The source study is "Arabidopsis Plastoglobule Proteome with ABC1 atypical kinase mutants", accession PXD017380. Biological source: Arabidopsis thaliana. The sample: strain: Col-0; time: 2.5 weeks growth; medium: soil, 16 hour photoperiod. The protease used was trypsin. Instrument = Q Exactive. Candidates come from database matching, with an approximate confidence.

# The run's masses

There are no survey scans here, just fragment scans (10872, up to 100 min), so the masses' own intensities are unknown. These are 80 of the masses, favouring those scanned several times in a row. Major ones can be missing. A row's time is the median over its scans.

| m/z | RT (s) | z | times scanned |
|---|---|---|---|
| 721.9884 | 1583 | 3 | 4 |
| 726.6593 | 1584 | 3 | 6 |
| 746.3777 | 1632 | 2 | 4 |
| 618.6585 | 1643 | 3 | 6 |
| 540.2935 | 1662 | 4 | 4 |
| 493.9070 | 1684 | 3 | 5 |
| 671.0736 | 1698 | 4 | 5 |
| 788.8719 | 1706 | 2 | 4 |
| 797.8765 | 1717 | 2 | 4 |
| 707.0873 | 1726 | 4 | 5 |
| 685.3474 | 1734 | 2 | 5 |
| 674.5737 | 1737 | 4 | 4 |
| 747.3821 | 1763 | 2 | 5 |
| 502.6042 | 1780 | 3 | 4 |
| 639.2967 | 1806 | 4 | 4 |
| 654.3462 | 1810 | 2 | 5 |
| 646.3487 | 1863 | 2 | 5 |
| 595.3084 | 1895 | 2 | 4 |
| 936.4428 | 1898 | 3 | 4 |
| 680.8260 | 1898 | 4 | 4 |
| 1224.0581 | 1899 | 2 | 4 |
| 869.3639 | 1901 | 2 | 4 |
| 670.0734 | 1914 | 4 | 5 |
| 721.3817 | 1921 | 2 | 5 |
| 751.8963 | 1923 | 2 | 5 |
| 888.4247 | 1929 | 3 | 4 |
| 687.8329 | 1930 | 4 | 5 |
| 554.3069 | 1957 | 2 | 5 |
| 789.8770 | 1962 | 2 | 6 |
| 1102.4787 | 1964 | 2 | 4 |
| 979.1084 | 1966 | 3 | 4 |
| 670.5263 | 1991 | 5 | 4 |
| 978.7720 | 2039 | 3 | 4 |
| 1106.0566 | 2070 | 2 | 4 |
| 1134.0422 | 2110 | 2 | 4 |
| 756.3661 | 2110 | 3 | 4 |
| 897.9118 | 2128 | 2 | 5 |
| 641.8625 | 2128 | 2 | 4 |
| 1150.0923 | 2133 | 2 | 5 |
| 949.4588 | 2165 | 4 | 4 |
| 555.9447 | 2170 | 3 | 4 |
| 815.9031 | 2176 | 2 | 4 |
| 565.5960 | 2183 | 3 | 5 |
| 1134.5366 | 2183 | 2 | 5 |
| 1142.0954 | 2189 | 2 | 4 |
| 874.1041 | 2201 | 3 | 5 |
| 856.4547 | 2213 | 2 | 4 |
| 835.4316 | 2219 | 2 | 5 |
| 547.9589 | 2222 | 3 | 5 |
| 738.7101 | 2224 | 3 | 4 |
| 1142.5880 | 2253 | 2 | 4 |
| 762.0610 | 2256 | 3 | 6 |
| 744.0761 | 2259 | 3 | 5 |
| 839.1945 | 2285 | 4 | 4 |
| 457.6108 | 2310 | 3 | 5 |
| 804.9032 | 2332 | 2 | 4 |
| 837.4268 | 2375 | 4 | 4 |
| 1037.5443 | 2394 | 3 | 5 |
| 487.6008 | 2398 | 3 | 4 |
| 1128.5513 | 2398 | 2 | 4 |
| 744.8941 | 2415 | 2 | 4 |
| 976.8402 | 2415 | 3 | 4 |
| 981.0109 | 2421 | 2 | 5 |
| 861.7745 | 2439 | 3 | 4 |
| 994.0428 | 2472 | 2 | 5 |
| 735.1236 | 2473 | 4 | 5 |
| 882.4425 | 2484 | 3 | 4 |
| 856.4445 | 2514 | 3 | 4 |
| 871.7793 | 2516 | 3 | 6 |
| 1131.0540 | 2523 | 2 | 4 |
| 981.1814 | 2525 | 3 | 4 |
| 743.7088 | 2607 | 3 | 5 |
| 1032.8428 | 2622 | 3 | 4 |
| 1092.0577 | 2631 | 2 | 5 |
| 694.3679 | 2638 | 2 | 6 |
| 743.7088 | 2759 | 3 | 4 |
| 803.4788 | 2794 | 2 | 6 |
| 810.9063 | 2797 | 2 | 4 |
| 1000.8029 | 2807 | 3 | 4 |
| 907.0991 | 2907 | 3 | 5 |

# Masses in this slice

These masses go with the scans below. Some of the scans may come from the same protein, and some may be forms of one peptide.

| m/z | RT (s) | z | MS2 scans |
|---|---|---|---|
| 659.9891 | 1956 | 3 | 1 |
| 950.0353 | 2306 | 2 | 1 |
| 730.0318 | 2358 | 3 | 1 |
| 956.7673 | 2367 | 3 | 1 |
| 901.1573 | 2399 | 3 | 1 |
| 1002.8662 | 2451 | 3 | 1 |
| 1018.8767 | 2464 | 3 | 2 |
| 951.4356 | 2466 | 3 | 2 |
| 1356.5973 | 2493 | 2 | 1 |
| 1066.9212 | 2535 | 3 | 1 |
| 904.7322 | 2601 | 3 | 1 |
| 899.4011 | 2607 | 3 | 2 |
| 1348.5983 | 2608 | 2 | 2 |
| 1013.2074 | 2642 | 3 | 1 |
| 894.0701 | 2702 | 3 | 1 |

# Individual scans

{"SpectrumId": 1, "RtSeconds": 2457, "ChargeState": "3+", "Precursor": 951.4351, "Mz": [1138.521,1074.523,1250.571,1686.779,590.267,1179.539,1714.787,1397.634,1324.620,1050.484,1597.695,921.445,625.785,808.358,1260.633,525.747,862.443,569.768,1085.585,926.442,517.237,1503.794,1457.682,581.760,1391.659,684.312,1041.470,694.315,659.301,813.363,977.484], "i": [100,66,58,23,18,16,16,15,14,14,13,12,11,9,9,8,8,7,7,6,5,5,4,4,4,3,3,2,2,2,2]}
Peak labels:
| m/z | ion |
|---|---|
| 517.237 | b9-NH3(2+) |
| 525.747 | b9(2+) |
| 569.768 | y9(2+) |
| 581.760 | b10-NH3(2+) |
| 590.267 | b10(2+) |
| 625.785 | b11(2+) |
| 684.312 | y5 |
| 694.315 | b6 |
| 808.358 | b7 |
| 813.363 | y6 |
| 862.443 | y7-CH4SO |
| 921.445 | b8 |
| 926.442 | y7 |
| 1041.470 | y8 |
| 1050.484 | b9 |
| 1074.523 | y9-CH4SO |
| 1138.521 | y9 |
| 1179.539 | b10 |
| 1250.571 | b11 |
| 1324.620 | y11 |
| 1391.659 | y12-CH4SO |
| 1397.634 | b12 |
| 1597.695 | b14-H2O |
| 1686.779 | a15 |
| 1714.787 | b15 |
Proposed peptide: RFDSSTNLEEAFMSVPDLETM(+15.99)NFR
Confidence: 0.99
Other contenders: none found
Source protein: Heme-binding-like protein At3g10130, chloroplastic (At3g10130, Q9SR77)

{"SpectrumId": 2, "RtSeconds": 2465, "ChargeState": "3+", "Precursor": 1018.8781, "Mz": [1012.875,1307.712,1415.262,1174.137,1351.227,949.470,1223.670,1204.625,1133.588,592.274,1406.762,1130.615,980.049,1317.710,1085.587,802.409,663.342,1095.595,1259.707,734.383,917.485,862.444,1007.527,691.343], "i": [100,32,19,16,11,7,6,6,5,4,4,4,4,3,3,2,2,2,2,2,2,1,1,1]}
Peak labels:
| m/z | ion |
|---|---|
| 592.274 | b6-NH3 |
| 663.342 | y6 |
| 691.343 | b7-NH3 |
| 734.383 | y7 |
| 862.444 | y8 |
| 917.485 | b18-NH3(2+) |
| 949.470 | y9 |
| 980.049 | y19(2+) |
| 1012.875 | p-H2O(3+) |
| 1130.615 | y22(2+) |
| 1133.588 | y11 |
| 1174.137 | y23(2+) |
| 1204.625 | y12 |
| 1223.670 | y24(2+) |
| 1307.712 | y26(2+) |
| 1317.710 | y13 |
| 1351.227 | y27(2+) |
| 1406.762 | y28-NH3(2+) |
| 1415.262 | y28(2+) |
Proposed peptide: QPQSPAVSATESRVSLVLALASQASSVSQR
Confidence: 0.90
Other contenders: none found
Source protein: Heme-binding-like protein At3g10130, chloroplastic (At3g10130, Q9SR77)

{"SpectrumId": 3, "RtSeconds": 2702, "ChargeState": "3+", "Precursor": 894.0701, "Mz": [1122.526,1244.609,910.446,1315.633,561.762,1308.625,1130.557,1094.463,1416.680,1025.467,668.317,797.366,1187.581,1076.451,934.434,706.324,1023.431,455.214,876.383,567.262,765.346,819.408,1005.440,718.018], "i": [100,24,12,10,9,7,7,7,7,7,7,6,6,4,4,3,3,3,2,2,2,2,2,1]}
Peak labels:
| m/z | ion |
|---|---|
| 455.214 | PDLE internal |
| 561.762 | y9(2+) |
| 567.262 | y4 |
| 668.317 | y5 |
| 765.346 | b7 |
| 797.366 | y6 |
| 876.383 | b8-H2O |
| 910.446 | y7 |
| 1023.431 | b9 |
| 1025.467 | y8 |
| 1076.451 | b10-H2O |
| 1094.463 | b10 |
| 1122.526 | y9 |
| 1308.625 | y11 |
Proposed peptide: FDSSTNLEEAFMSVPDLETMNFR
Confidence: 0.90
Other contenders: none found
Source protein: Heme-binding-like protein At3g10130, chloroplastic (At3g10130, Q9SR77)
Likely co-fragmented peptide: ELETAGGPVDLTDDLDK/2 at m/z 894.43, with y6 706.324, y7 819.408, y8 934.434, y10 1130.557, y11 1187.581, y12 1244.609, y13 1315.633, y14 1416.680

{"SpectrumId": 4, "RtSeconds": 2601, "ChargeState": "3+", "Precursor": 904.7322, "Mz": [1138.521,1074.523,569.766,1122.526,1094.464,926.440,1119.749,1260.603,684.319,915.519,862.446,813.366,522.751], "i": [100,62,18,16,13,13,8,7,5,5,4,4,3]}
Compared with scan 1, this peptide measures about 140.11 Da lighter. Recurring here: that scan's y5, y6, y7, y9 and y9(2+).
Peak labels:
| m/z | ion |
|---|---|
| 569.766 | y9(2+) |
| 684.319 | y5 |
| 813.366 | y6 |
| 862.446 | y7-CH4SO |
| 926.440 | y7 |
| 1074.523 | y9-CH4SO |
| 1094.464 | b10 |
| 1138.521 | y9 |
Proposed peptide: FDSSTNLEEAFM(+15.99)SVPDLETM(+15.99)NFR
Confidence: 0.60
Other contenders: another sequence or form - 0.40
Source protein: Heme-binding-like protein At3g10130, chloroplastic (At3g10130, Q9SR77), if the peptide is right

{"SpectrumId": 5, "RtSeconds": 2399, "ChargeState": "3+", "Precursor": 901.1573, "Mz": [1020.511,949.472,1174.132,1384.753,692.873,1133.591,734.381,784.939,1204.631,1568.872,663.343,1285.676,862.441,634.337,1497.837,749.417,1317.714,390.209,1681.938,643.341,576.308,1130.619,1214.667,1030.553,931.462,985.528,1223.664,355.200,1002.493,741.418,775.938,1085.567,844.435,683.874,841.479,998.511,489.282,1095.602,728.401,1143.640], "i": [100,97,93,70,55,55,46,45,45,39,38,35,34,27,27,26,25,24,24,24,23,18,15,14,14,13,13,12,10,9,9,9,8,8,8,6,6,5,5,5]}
Relative to scan 2, the neutral mass is about 353.16 Da lighter. Shared peaks include that scan's y8, y9, y11, y12, y13, y22(2+), y23(2+) and y24(2+).
Peak labels:
| m/z | ion |
|---|---|
| 355.200 | b4 |
| 390.209 | y3 |
| 489.282 | y4 |
| 576.308 | y5 |
| 634.337 | b13-H2O(2+) |
| 643.341 | b13(2+) |
| 663.343 | y6 |
| 683.874 | b14-H2O(2+) |
| 692.873 | b14(2+) |
| 734.381 | y7 |
| 749.417 | b15(2+) |
| 775.938 | b16-H2O(2+) |
| 784.939 | b16(2+) |
| 841.479 | b17(2+) |
| 844.435 | y8-H2O |
| 862.441 | y8 |
| 931.462 | y9-H2O |
| 949.472 | y9 |
| 1002.493 | y10-H2O |
| 1020.511 | y10 |
| 1085.567 | b11 |
| 1130.619 | y22(2+) |
| 1133.591 | y11 |
| 1174.132 | y23(2+) |
| 1204.631 | y12 |
| 1214.667 | y24-H2O(2+) |
| 1223.664 | y24(2+) |
| 1285.676 | b13 |
| 1317.714 | y13 |
| 1384.753 | b14 |
| 1497.837 | b15 |
| 1568.872 | b16 |
| 1681.938 | b17 |
Proposed peptide: SPAVSATESRVSLVLALASQASSVSQR
Confidence: 0.99
Other contenders: none found
Source protein: Heme-binding-like protein At3g10130, chloroplastic (At3g10130, Q9SR77)

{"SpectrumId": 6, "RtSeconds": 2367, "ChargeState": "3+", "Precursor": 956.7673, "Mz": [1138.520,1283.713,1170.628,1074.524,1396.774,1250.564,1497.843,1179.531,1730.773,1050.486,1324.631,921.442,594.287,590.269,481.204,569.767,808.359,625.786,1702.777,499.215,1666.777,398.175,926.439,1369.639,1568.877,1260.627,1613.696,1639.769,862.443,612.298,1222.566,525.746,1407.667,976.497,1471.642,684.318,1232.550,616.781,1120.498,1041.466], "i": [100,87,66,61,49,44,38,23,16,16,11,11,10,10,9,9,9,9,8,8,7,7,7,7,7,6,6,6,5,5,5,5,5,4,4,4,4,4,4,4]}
Relative to scan 1, this peptide measures about 16.00 Da heavier. Recurring here: that scan's b11, b11(2+), y5, y7, y8, y9, y9(2+) and y11. Moved by the same mass: scan 1's b15 to 1730.773.
Peak labels:
| m/z | ion |
|---|---|
| 398.175 | y6-H2O(2+) |
| 525.746 | b9(2+) |
| 569.767 | y9(2+) |
| 590.269 | b10(2+) |
| 616.781 | b11-H2O(2+) |
| 625.786 | b11(2+) |
| 684.318 | y5 |
| 808.359 | b7 |
| 862.443 | y7-CH4SO |
| 921.442 | b8 |
| 926.439 | y7 |
| 1041.466 | y8 |
| 1050.486 | b9 |
| 1074.524 | y9-CH4SO |
| 1120.498 | y9-H2O |
| 1138.520 | y9 |
| 1179.531 | b10 |
| 1222.566 | a11 |
| 1232.550 | b11-H2O |
| 1250.564 | b11 |
| 1260.627 | y11-CH4SO |
| 1324.631 | y11 |
| 1407.667 | y12-CH4SO |
| 1471.642 | y12 |
| 1613.696 | b14-H2O |
| 1666.777 | b15-CH4SO |
| 1702.777 | a15 |
| 1730.773 | b15 |
Proposed peptide: RFDSSTNLEEAFM(+15.99)SVPDLETM(+15.99)NFR
Confidence: 0.90
Other contenders: none found
Source protein: Heme-binding-like protein At3g10130, chloroplastic (At3g10130, Q9SR77)

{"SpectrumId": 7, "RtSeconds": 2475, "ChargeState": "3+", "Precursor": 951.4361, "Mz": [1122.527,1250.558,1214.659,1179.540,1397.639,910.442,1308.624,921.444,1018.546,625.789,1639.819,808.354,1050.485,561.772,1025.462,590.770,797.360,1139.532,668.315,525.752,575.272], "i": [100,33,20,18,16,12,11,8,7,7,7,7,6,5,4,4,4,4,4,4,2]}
Same precursor as scan 1 and at about the same time. A modification may sit on another residue here, which would move the fragments between the two sites. Recurring here: that scan's b7, b8, b9, b9(2+), b10, b11, b11(2+) and b12.
Peak labels:
| m/z | ion |
|---|---|
| 525.752 | b9(2+) |
| 561.772 | y9(2+) |
| 625.789 | b11(2+) |
| 668.315 | y5 |
| 797.360 | y6 |
| 808.354 | b7 |
| 910.442 | y7 |
| 921.444 | b8 |
| 1025.462 | y8 |
| 1050.485 | b9 |
| 1122.527 | y9 |
| 1179.540 | b10 |
| 1250.558 | b11 |
| 1308.624 | y11 |
| 1397.639 | b12 |
Proposed peptide: RFDSSTNLEEAFM(+15.99)SVPDLETMNFR
Confidence: 0.99
Other contenders: none found
Source protein: Heme-binding-like protein At3g10130, chloroplastic (At3g10130, Q9SR77)

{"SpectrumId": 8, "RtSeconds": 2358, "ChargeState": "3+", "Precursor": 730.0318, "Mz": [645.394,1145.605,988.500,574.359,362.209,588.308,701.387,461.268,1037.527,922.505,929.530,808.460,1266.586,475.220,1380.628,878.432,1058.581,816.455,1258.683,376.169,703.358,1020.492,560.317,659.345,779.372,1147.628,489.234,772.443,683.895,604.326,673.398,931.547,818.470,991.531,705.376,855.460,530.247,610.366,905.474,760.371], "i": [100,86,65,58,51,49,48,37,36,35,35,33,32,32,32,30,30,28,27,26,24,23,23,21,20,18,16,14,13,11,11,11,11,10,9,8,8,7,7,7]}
Peak labels:
| m/z | ion |
|---|---|
| 362.209 | y4 |
| 461.268 | y5 |
| 475.220 | PYDV internal |
| 489.234 | b4 |
| 574.359 | y6 |
| 588.308 | b5 |
| 645.394 | y7 |
| 659.345 | PYDVIA internal |
| 673.398 | a6 |
| 701.387 | b6 |
| 808.460 | y8 |
| 855.460 | b8-H2O |
| 905.474 | y9-NH3 |
| 922.505 | y9 |
| 988.500 | b9 |
| 1020.492 | y10-NH3 |
| 1037.527 | y10 |
| 1266.586 | b11 |
| 1380.628 | b12 |
Proposed peptide: LPYDVIATDYDNYALVSGAK
Confidence: 0.99
Other contenders: none found
Source protein: Chloroplastic lipocalin (CHL, Q9STS7)
Likely co-fragmented peptide: AEISELITQLESK/2 at m/z 730.90, with b5 530.247, y6 705.376, y8 931.547, y10 1147.628

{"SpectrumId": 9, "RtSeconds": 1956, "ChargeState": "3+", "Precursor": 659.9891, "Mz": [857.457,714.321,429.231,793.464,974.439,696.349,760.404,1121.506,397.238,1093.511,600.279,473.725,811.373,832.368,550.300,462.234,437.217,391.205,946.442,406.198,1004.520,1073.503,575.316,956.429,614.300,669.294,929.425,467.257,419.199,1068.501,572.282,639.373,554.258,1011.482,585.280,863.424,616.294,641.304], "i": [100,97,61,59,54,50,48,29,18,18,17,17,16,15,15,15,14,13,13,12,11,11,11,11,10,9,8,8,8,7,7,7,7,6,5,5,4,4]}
Peak labels:
| m/z | ion |
|---|---|
| 391.205 | y3 |
| 429.231 | y9(2+) |
| 437.217 | b4 |
| 462.234 | y4 |
| 572.282 | a5 |
| 600.279 | b5 |
| 714.321 | b6 |
| 760.404 | y8 |
| 811.373 | b7 |
| 857.457 | y9 |
| 946.442 | a8 |
| 956.429 | b8-H2O |
| 974.439 | b8 |
| 1004.520 | y10 |
| 1093.511 | a9 |
| 1121.506 | b9 |
Proposed peptide: EGLHYNPYFPGGAIAM(+15.99)PK
Confidence: 0.99
Other contenders: none found
Source protein: Cytochrome c1 1, heme protein, mitochondrial (CYC1-1, Q9LK29) (or a close relative)

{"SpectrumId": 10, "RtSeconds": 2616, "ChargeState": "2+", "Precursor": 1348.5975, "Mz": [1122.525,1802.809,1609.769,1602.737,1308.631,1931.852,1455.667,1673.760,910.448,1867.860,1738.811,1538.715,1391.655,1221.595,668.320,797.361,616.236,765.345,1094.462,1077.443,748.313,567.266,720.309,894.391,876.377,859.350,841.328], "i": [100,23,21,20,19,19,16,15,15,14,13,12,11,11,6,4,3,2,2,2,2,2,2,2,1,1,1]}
Compared with scan 3, this peptide measures about 15.99 Da heavier. Recurring here: scan 3's b7, b10, y4, y5, y6, y7, y9 and y11.
Peak labels:
| m/z | ion |
|---|---|
| 567.266 | y4 |
| 668.320 | y5 |
| 748.313 | b7-NH3 |
| 765.345 | b7 |
| 797.361 | y6 |
| 876.377 | b8-H2O |
| 894.391 | b8 |
| 910.448 | y7 |
| 1077.443 | b10-NH3 |
| 1094.462 | b10 |
| 1122.525 | y9 |
| 1221.595 | y10 |
| 1308.631 | y11 |
| 1455.667 | y12 |
| 1602.737 | y13 |
| 1609.769 | y14-CH4SO |
| 1673.760 | y14 |
| 1738.811 | y15-CH4SO |
| 1802.809 | y15 |
| 1867.860 | y16-CH4SO |
| 1931.852 | y16 |
Proposed peptide: FDSSTNLEEAFM(+15.99)SVPDLETMNFR
Confidence: 0.99
Other contenders: none found
Source protein: Heme-binding-like protein At3g10130, chloroplastic (At3g10130, Q9SR77)

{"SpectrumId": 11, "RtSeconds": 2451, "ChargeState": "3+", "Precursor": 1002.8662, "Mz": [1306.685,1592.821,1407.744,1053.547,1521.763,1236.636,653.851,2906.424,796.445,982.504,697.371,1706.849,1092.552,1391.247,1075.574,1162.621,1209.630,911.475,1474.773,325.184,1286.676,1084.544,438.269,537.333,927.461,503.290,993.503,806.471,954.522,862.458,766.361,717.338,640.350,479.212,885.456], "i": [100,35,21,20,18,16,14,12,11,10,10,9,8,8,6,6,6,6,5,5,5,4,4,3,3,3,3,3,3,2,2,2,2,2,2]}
Peak labels: -
Proposed peptide: unassigned

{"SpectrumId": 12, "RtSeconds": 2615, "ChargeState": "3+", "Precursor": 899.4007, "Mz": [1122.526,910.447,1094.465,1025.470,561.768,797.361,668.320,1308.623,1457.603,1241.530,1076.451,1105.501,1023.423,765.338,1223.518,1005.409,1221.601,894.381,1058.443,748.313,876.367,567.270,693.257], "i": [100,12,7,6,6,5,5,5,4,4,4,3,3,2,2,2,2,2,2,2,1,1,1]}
Same neutral mass as scan 10, in a different charge state and at about the same time. Recurring here: that scan's b10, y4, y5, y6, y7, y9, y10 and y11.
Peak labels:
| m/z | ion |
|---|---|
| 561.768 | y9(2+) |
| 567.270 | y4 |
| 668.320 | y5 |
| 748.313 | b7-NH3 |
| 765.338 | b7 |
| 797.361 | y6 |
| 876.367 | b8-H2O |
| 894.381 | b8 |
| 910.447 | y7 |
| 1005.409 | b9-H2O |
| 1023.423 | b9 |
| 1025.470 | y8 |
| 1076.451 | b10-H2O |
| 1094.465 | b10 |
| 1105.501 | y9-NH3 |
| 1122.526 | y9 |
| 1221.601 | y10 |
| 1223.518 | b11-H2O |
| 1241.530 | b11 |
| 1308.623 | y11 |
| 1457.603 | b13-H2O |
Proposed peptide: FDSSTNLEEAFM(+15.99)SVPDLETMNFR
Confidence: 0.99
Other contenders: none found
Source protein: Heme-binding-like protein At3g10130, chloroplastic (At3g10130, Q9SR77)

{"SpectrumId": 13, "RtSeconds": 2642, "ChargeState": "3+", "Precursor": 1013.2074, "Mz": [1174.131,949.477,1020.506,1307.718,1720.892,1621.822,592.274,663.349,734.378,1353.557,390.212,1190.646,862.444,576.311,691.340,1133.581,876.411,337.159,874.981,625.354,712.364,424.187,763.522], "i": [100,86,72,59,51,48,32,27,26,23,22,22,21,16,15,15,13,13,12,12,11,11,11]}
Against scan 2, this peptide measures about 17.01 Da lighter. Shared peaks include scan 2's y6, y7, y8, y9, y11, y23(2+) and y26(2+).
Peak labels:
| m/z | ion |
|---|---|
| 390.212 | y3 |
| 424.187 | b4 |
| 576.311 | y5 |
| 592.274 | b6 |
| 663.349 | y6 |
| 691.340 | b7 |
| 734.378 | y7 |
| 862.444 | y8 |
| 949.477 | y9 |
| 1020.506 | y10 |
| 1133.581 | y11 |
| 1174.131 | y23(2+) |
| 1307.718 | y26(2+) |
| 1621.822 | b16 |
| 1720.892 | b17 |
Proposed peptide: (-17.03)-QPQSPAVSATESRVSLVLALASQASSVSQR
Confidence: 0.90
Other contenders: none found
Source protein: Heme-binding-like protein At3g10130, chloroplastic (At3g10130, Q9SR77)

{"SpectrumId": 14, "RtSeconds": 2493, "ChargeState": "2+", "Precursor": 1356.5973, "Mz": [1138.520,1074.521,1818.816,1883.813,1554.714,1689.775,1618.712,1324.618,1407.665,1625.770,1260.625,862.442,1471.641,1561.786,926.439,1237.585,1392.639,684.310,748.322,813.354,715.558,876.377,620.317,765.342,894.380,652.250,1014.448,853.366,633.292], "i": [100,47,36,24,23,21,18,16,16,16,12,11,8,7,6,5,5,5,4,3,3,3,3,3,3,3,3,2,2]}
Compared with scan 10, the neutral mass is about 16.00 Da heavier. The peaks in common include scan 10's b7 and b8. Moved by the same mass: that scan's y5 to 684.310, y6 to 813.354, y7 to 926.439, y9 to 1138.520, y10 to 1237.585.
Peak labels:
| m/z | ion |
|---|---|
| 620.317 | y5-CH4SO |
| 652.250 | b6 |
| 684.310 | y5 |
| 748.322 | b7-NH3 |
| 765.342 | b7 |
| 813.354 | y6 |
| 862.442 | y7-CH4SO |
| 876.377 | b8-H2O |
| 894.380 | b8 |
| 926.439 | y7 |
| 1074.521 | y9-CH4SO |
| 1138.520 | y9 |
| 1237.585 | y10 |
| 1260.625 | y11-CH4SO |
| 1324.618 | y11 |
| 1471.641 | y12 |
| 1554.714 | y13-CH4SO |
| 1618.712 | y13 |
| 1689.775 | y14 |
| 1818.816 | y15 |
Proposed peptide: FDSSTNLEEAFM(+15.99)SVPDLETM(+15.99)NFR
Confidence: 0.99
Other contenders: none found
Source protein: Heme-binding-like protein At3g10130, chloroplastic (At3g10130, Q9SR77)

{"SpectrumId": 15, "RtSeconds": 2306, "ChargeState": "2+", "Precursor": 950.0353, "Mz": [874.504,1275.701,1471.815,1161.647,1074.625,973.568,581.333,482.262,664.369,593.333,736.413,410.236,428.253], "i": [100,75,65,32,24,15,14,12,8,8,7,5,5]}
Peak labels:
| m/z | ion |
|---|---|
| 410.236 | b4-H2O |
| 428.253 | b4 |
| 482.262 | PIAAE internal |
| 581.333 | y11(2+) |
| 593.333 | y5 |
| 664.369 | y6 |
| 736.413 | y14(2+) |
| 874.504 | y8 |
| 973.568 | y9 |
| 1074.625 | y10 |
| 1161.647 | y11 |
| 1275.701 | y12 |
| 1471.815 | y14 |
Proposed peptide: LISNPVNSTVPIAAEVFK
Confidence: 0.90
Other contenders: none found
Source protein: Malate dehydrogenase 2, peroxisomal (PMDH2, Q9ZP05) (or a close relative)

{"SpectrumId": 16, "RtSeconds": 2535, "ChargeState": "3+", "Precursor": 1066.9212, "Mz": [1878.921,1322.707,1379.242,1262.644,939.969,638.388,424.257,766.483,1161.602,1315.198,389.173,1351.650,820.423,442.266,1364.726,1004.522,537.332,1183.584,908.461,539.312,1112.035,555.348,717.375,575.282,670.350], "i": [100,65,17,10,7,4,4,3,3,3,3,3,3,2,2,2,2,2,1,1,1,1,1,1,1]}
Peak labels:
| m/z | ion |
|---|---|
| 424.257 | b5-H2O |
| 442.266 | b5 |
| 537.332 | b6-H2O |
| 555.348 | b6 |
| 638.388 | PLLSQV internal |
| 939.969 | y16(2+) |
| 1262.644 | y10 |
| 1322.707 | y23(2+) |
| 1379.242 | y24(2+) |
| 1878.921 | y16 |
Proposed peptide: AGVTILPLLSQVKPPSSFTPQEIEYLTNR
Confidence: 0.60
Other contenders: another sequence or form - 0.40
Source protein: Malate dehydrogenase 2, peroxisomal (PMDH2, Q9ZP05), if the peptide is right

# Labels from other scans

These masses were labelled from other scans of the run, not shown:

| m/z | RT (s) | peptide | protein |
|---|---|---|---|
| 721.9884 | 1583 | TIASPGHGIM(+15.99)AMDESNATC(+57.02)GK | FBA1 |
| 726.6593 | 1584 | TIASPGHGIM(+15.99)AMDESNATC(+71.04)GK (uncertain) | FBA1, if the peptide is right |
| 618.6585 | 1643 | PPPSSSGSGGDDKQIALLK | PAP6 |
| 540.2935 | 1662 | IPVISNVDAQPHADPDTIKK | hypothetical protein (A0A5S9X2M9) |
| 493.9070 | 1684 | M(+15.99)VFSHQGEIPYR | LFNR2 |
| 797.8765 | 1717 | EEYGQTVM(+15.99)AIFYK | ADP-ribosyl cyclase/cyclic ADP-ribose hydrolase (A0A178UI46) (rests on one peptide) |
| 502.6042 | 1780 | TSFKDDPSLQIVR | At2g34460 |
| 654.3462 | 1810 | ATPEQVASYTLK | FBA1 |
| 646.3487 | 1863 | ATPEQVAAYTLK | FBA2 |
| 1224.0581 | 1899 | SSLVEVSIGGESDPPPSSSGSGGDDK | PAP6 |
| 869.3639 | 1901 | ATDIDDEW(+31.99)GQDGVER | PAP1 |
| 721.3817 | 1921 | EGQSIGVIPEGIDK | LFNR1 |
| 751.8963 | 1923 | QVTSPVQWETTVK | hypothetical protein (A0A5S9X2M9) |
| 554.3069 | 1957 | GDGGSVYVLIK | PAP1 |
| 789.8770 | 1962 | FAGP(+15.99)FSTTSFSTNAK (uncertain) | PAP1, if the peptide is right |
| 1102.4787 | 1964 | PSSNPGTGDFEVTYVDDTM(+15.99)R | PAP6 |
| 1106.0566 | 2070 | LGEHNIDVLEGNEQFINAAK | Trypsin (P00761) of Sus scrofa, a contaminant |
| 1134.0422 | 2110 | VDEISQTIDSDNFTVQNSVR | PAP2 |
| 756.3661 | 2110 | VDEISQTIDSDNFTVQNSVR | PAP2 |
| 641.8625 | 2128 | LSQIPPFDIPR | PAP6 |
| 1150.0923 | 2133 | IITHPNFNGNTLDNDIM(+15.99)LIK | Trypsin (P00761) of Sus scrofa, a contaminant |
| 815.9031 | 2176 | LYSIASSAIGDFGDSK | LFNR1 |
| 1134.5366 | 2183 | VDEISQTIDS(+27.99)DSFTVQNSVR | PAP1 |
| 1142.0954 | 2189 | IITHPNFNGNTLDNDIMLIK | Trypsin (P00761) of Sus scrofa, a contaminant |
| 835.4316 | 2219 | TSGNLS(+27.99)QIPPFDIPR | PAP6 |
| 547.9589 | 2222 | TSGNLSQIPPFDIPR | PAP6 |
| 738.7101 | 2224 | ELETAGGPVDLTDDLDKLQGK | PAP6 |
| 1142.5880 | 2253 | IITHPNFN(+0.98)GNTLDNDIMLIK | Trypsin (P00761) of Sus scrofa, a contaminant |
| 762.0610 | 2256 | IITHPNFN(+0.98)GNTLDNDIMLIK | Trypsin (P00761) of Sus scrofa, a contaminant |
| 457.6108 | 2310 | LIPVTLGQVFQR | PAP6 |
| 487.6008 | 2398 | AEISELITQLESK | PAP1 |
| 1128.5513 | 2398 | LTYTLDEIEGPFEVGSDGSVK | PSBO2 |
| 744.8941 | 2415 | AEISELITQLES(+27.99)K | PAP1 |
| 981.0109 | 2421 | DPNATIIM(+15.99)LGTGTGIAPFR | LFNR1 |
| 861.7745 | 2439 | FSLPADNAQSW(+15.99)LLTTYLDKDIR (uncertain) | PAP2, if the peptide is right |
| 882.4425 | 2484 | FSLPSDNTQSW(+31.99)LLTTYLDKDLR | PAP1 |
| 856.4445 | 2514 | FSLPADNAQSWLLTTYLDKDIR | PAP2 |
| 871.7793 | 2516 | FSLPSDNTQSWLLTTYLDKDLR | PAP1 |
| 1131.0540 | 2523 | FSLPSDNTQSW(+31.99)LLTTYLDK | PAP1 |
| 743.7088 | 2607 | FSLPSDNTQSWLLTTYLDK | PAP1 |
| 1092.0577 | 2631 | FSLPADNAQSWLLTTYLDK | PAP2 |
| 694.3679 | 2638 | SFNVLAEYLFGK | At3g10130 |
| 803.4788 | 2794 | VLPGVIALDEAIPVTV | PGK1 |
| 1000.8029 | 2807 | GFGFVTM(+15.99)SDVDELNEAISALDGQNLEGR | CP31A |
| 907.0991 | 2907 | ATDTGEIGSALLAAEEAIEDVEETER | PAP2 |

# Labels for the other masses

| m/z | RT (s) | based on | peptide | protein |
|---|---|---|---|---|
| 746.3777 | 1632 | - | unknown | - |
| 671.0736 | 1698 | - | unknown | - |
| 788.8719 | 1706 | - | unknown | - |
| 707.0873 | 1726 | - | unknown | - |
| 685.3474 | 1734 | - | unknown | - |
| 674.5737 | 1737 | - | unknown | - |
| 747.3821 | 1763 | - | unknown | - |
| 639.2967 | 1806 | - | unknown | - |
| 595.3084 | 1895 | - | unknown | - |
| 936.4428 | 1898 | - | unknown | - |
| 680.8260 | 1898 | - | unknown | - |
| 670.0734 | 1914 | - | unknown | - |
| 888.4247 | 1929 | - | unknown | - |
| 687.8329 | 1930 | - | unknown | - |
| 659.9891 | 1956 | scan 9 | EGLHYNPYFPGGAIAM(+15.99)PK | CYC1-1 (or a close relative) |
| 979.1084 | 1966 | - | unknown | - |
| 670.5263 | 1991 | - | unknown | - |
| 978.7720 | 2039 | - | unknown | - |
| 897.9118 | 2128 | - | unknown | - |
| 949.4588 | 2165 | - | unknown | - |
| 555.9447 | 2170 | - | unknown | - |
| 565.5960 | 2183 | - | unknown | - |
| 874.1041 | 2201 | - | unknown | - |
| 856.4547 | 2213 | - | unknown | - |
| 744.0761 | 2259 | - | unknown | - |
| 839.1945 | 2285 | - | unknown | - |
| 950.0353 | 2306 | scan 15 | LISNPVNSTVPIAAEVFK | PMDH2 (or a close relative) |
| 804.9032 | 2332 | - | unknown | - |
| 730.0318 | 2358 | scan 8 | LPYDVIATDYDNYALVSGAK | CHL |
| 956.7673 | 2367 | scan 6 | RFDSSTNLEEAFM(+15.99)SVPDLETM(+15.99)NFR | At3g10130 |
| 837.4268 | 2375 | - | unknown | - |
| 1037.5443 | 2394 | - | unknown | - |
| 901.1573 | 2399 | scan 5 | SPAVSATESRVSLVLALASQASSVSQR | At3g10130 |
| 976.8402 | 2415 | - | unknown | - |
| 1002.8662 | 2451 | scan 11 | unknown | - |
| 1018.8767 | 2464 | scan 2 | QPQSPAVSATESRVSLVLALASQASSVSQR | At3g10130 |
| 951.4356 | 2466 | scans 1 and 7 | RFDSSTNLEEAFMSVPDLETM(+15.99)NFR | At3g10130 |
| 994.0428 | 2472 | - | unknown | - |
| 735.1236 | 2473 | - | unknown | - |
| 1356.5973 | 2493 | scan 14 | FDSSTNLEEAFM(+15.99)SVPDLETM(+15.99)NFR | At3g10130 |
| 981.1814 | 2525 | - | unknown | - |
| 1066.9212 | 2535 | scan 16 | AGVTILPLLSQVKPPSSFTPQEIEYLTNR (uncertain) | PMDH2, if the peptide is right |
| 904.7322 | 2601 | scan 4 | FDSSTNLEEAFM(+15.99)SVPDLETM(+15.99)NFR (uncertain) | At3g10130, if the peptide is right |
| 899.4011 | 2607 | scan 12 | FDSSTNLEEAFM(+15.99)SVPDLETMNFR | At3g10130 |
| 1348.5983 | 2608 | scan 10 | FDSSTNLEEAFM(+15.99)SVPDLETMNFR | At3g10130 |
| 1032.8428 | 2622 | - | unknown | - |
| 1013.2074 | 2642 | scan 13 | (-17.03)-QPQSPAVSATESRVSLVLALASQASSVSQR | At3g10130 |
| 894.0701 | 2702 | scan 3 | FDSSTNLEEAFMSVPDLETMNFR | At3g10130 |
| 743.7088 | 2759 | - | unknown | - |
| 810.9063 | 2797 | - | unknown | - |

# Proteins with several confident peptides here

- Scans 1, 2, 3, 5, 6, 7, 10, 12, 13 and 14: 4 peptides of Heme-binding-like protein At3g10130, chloroplastic (At3g10130, Q9SR77). These scans cover residues 51-80 and 97-120 of its 309 residues. Scan 4 may belong here too.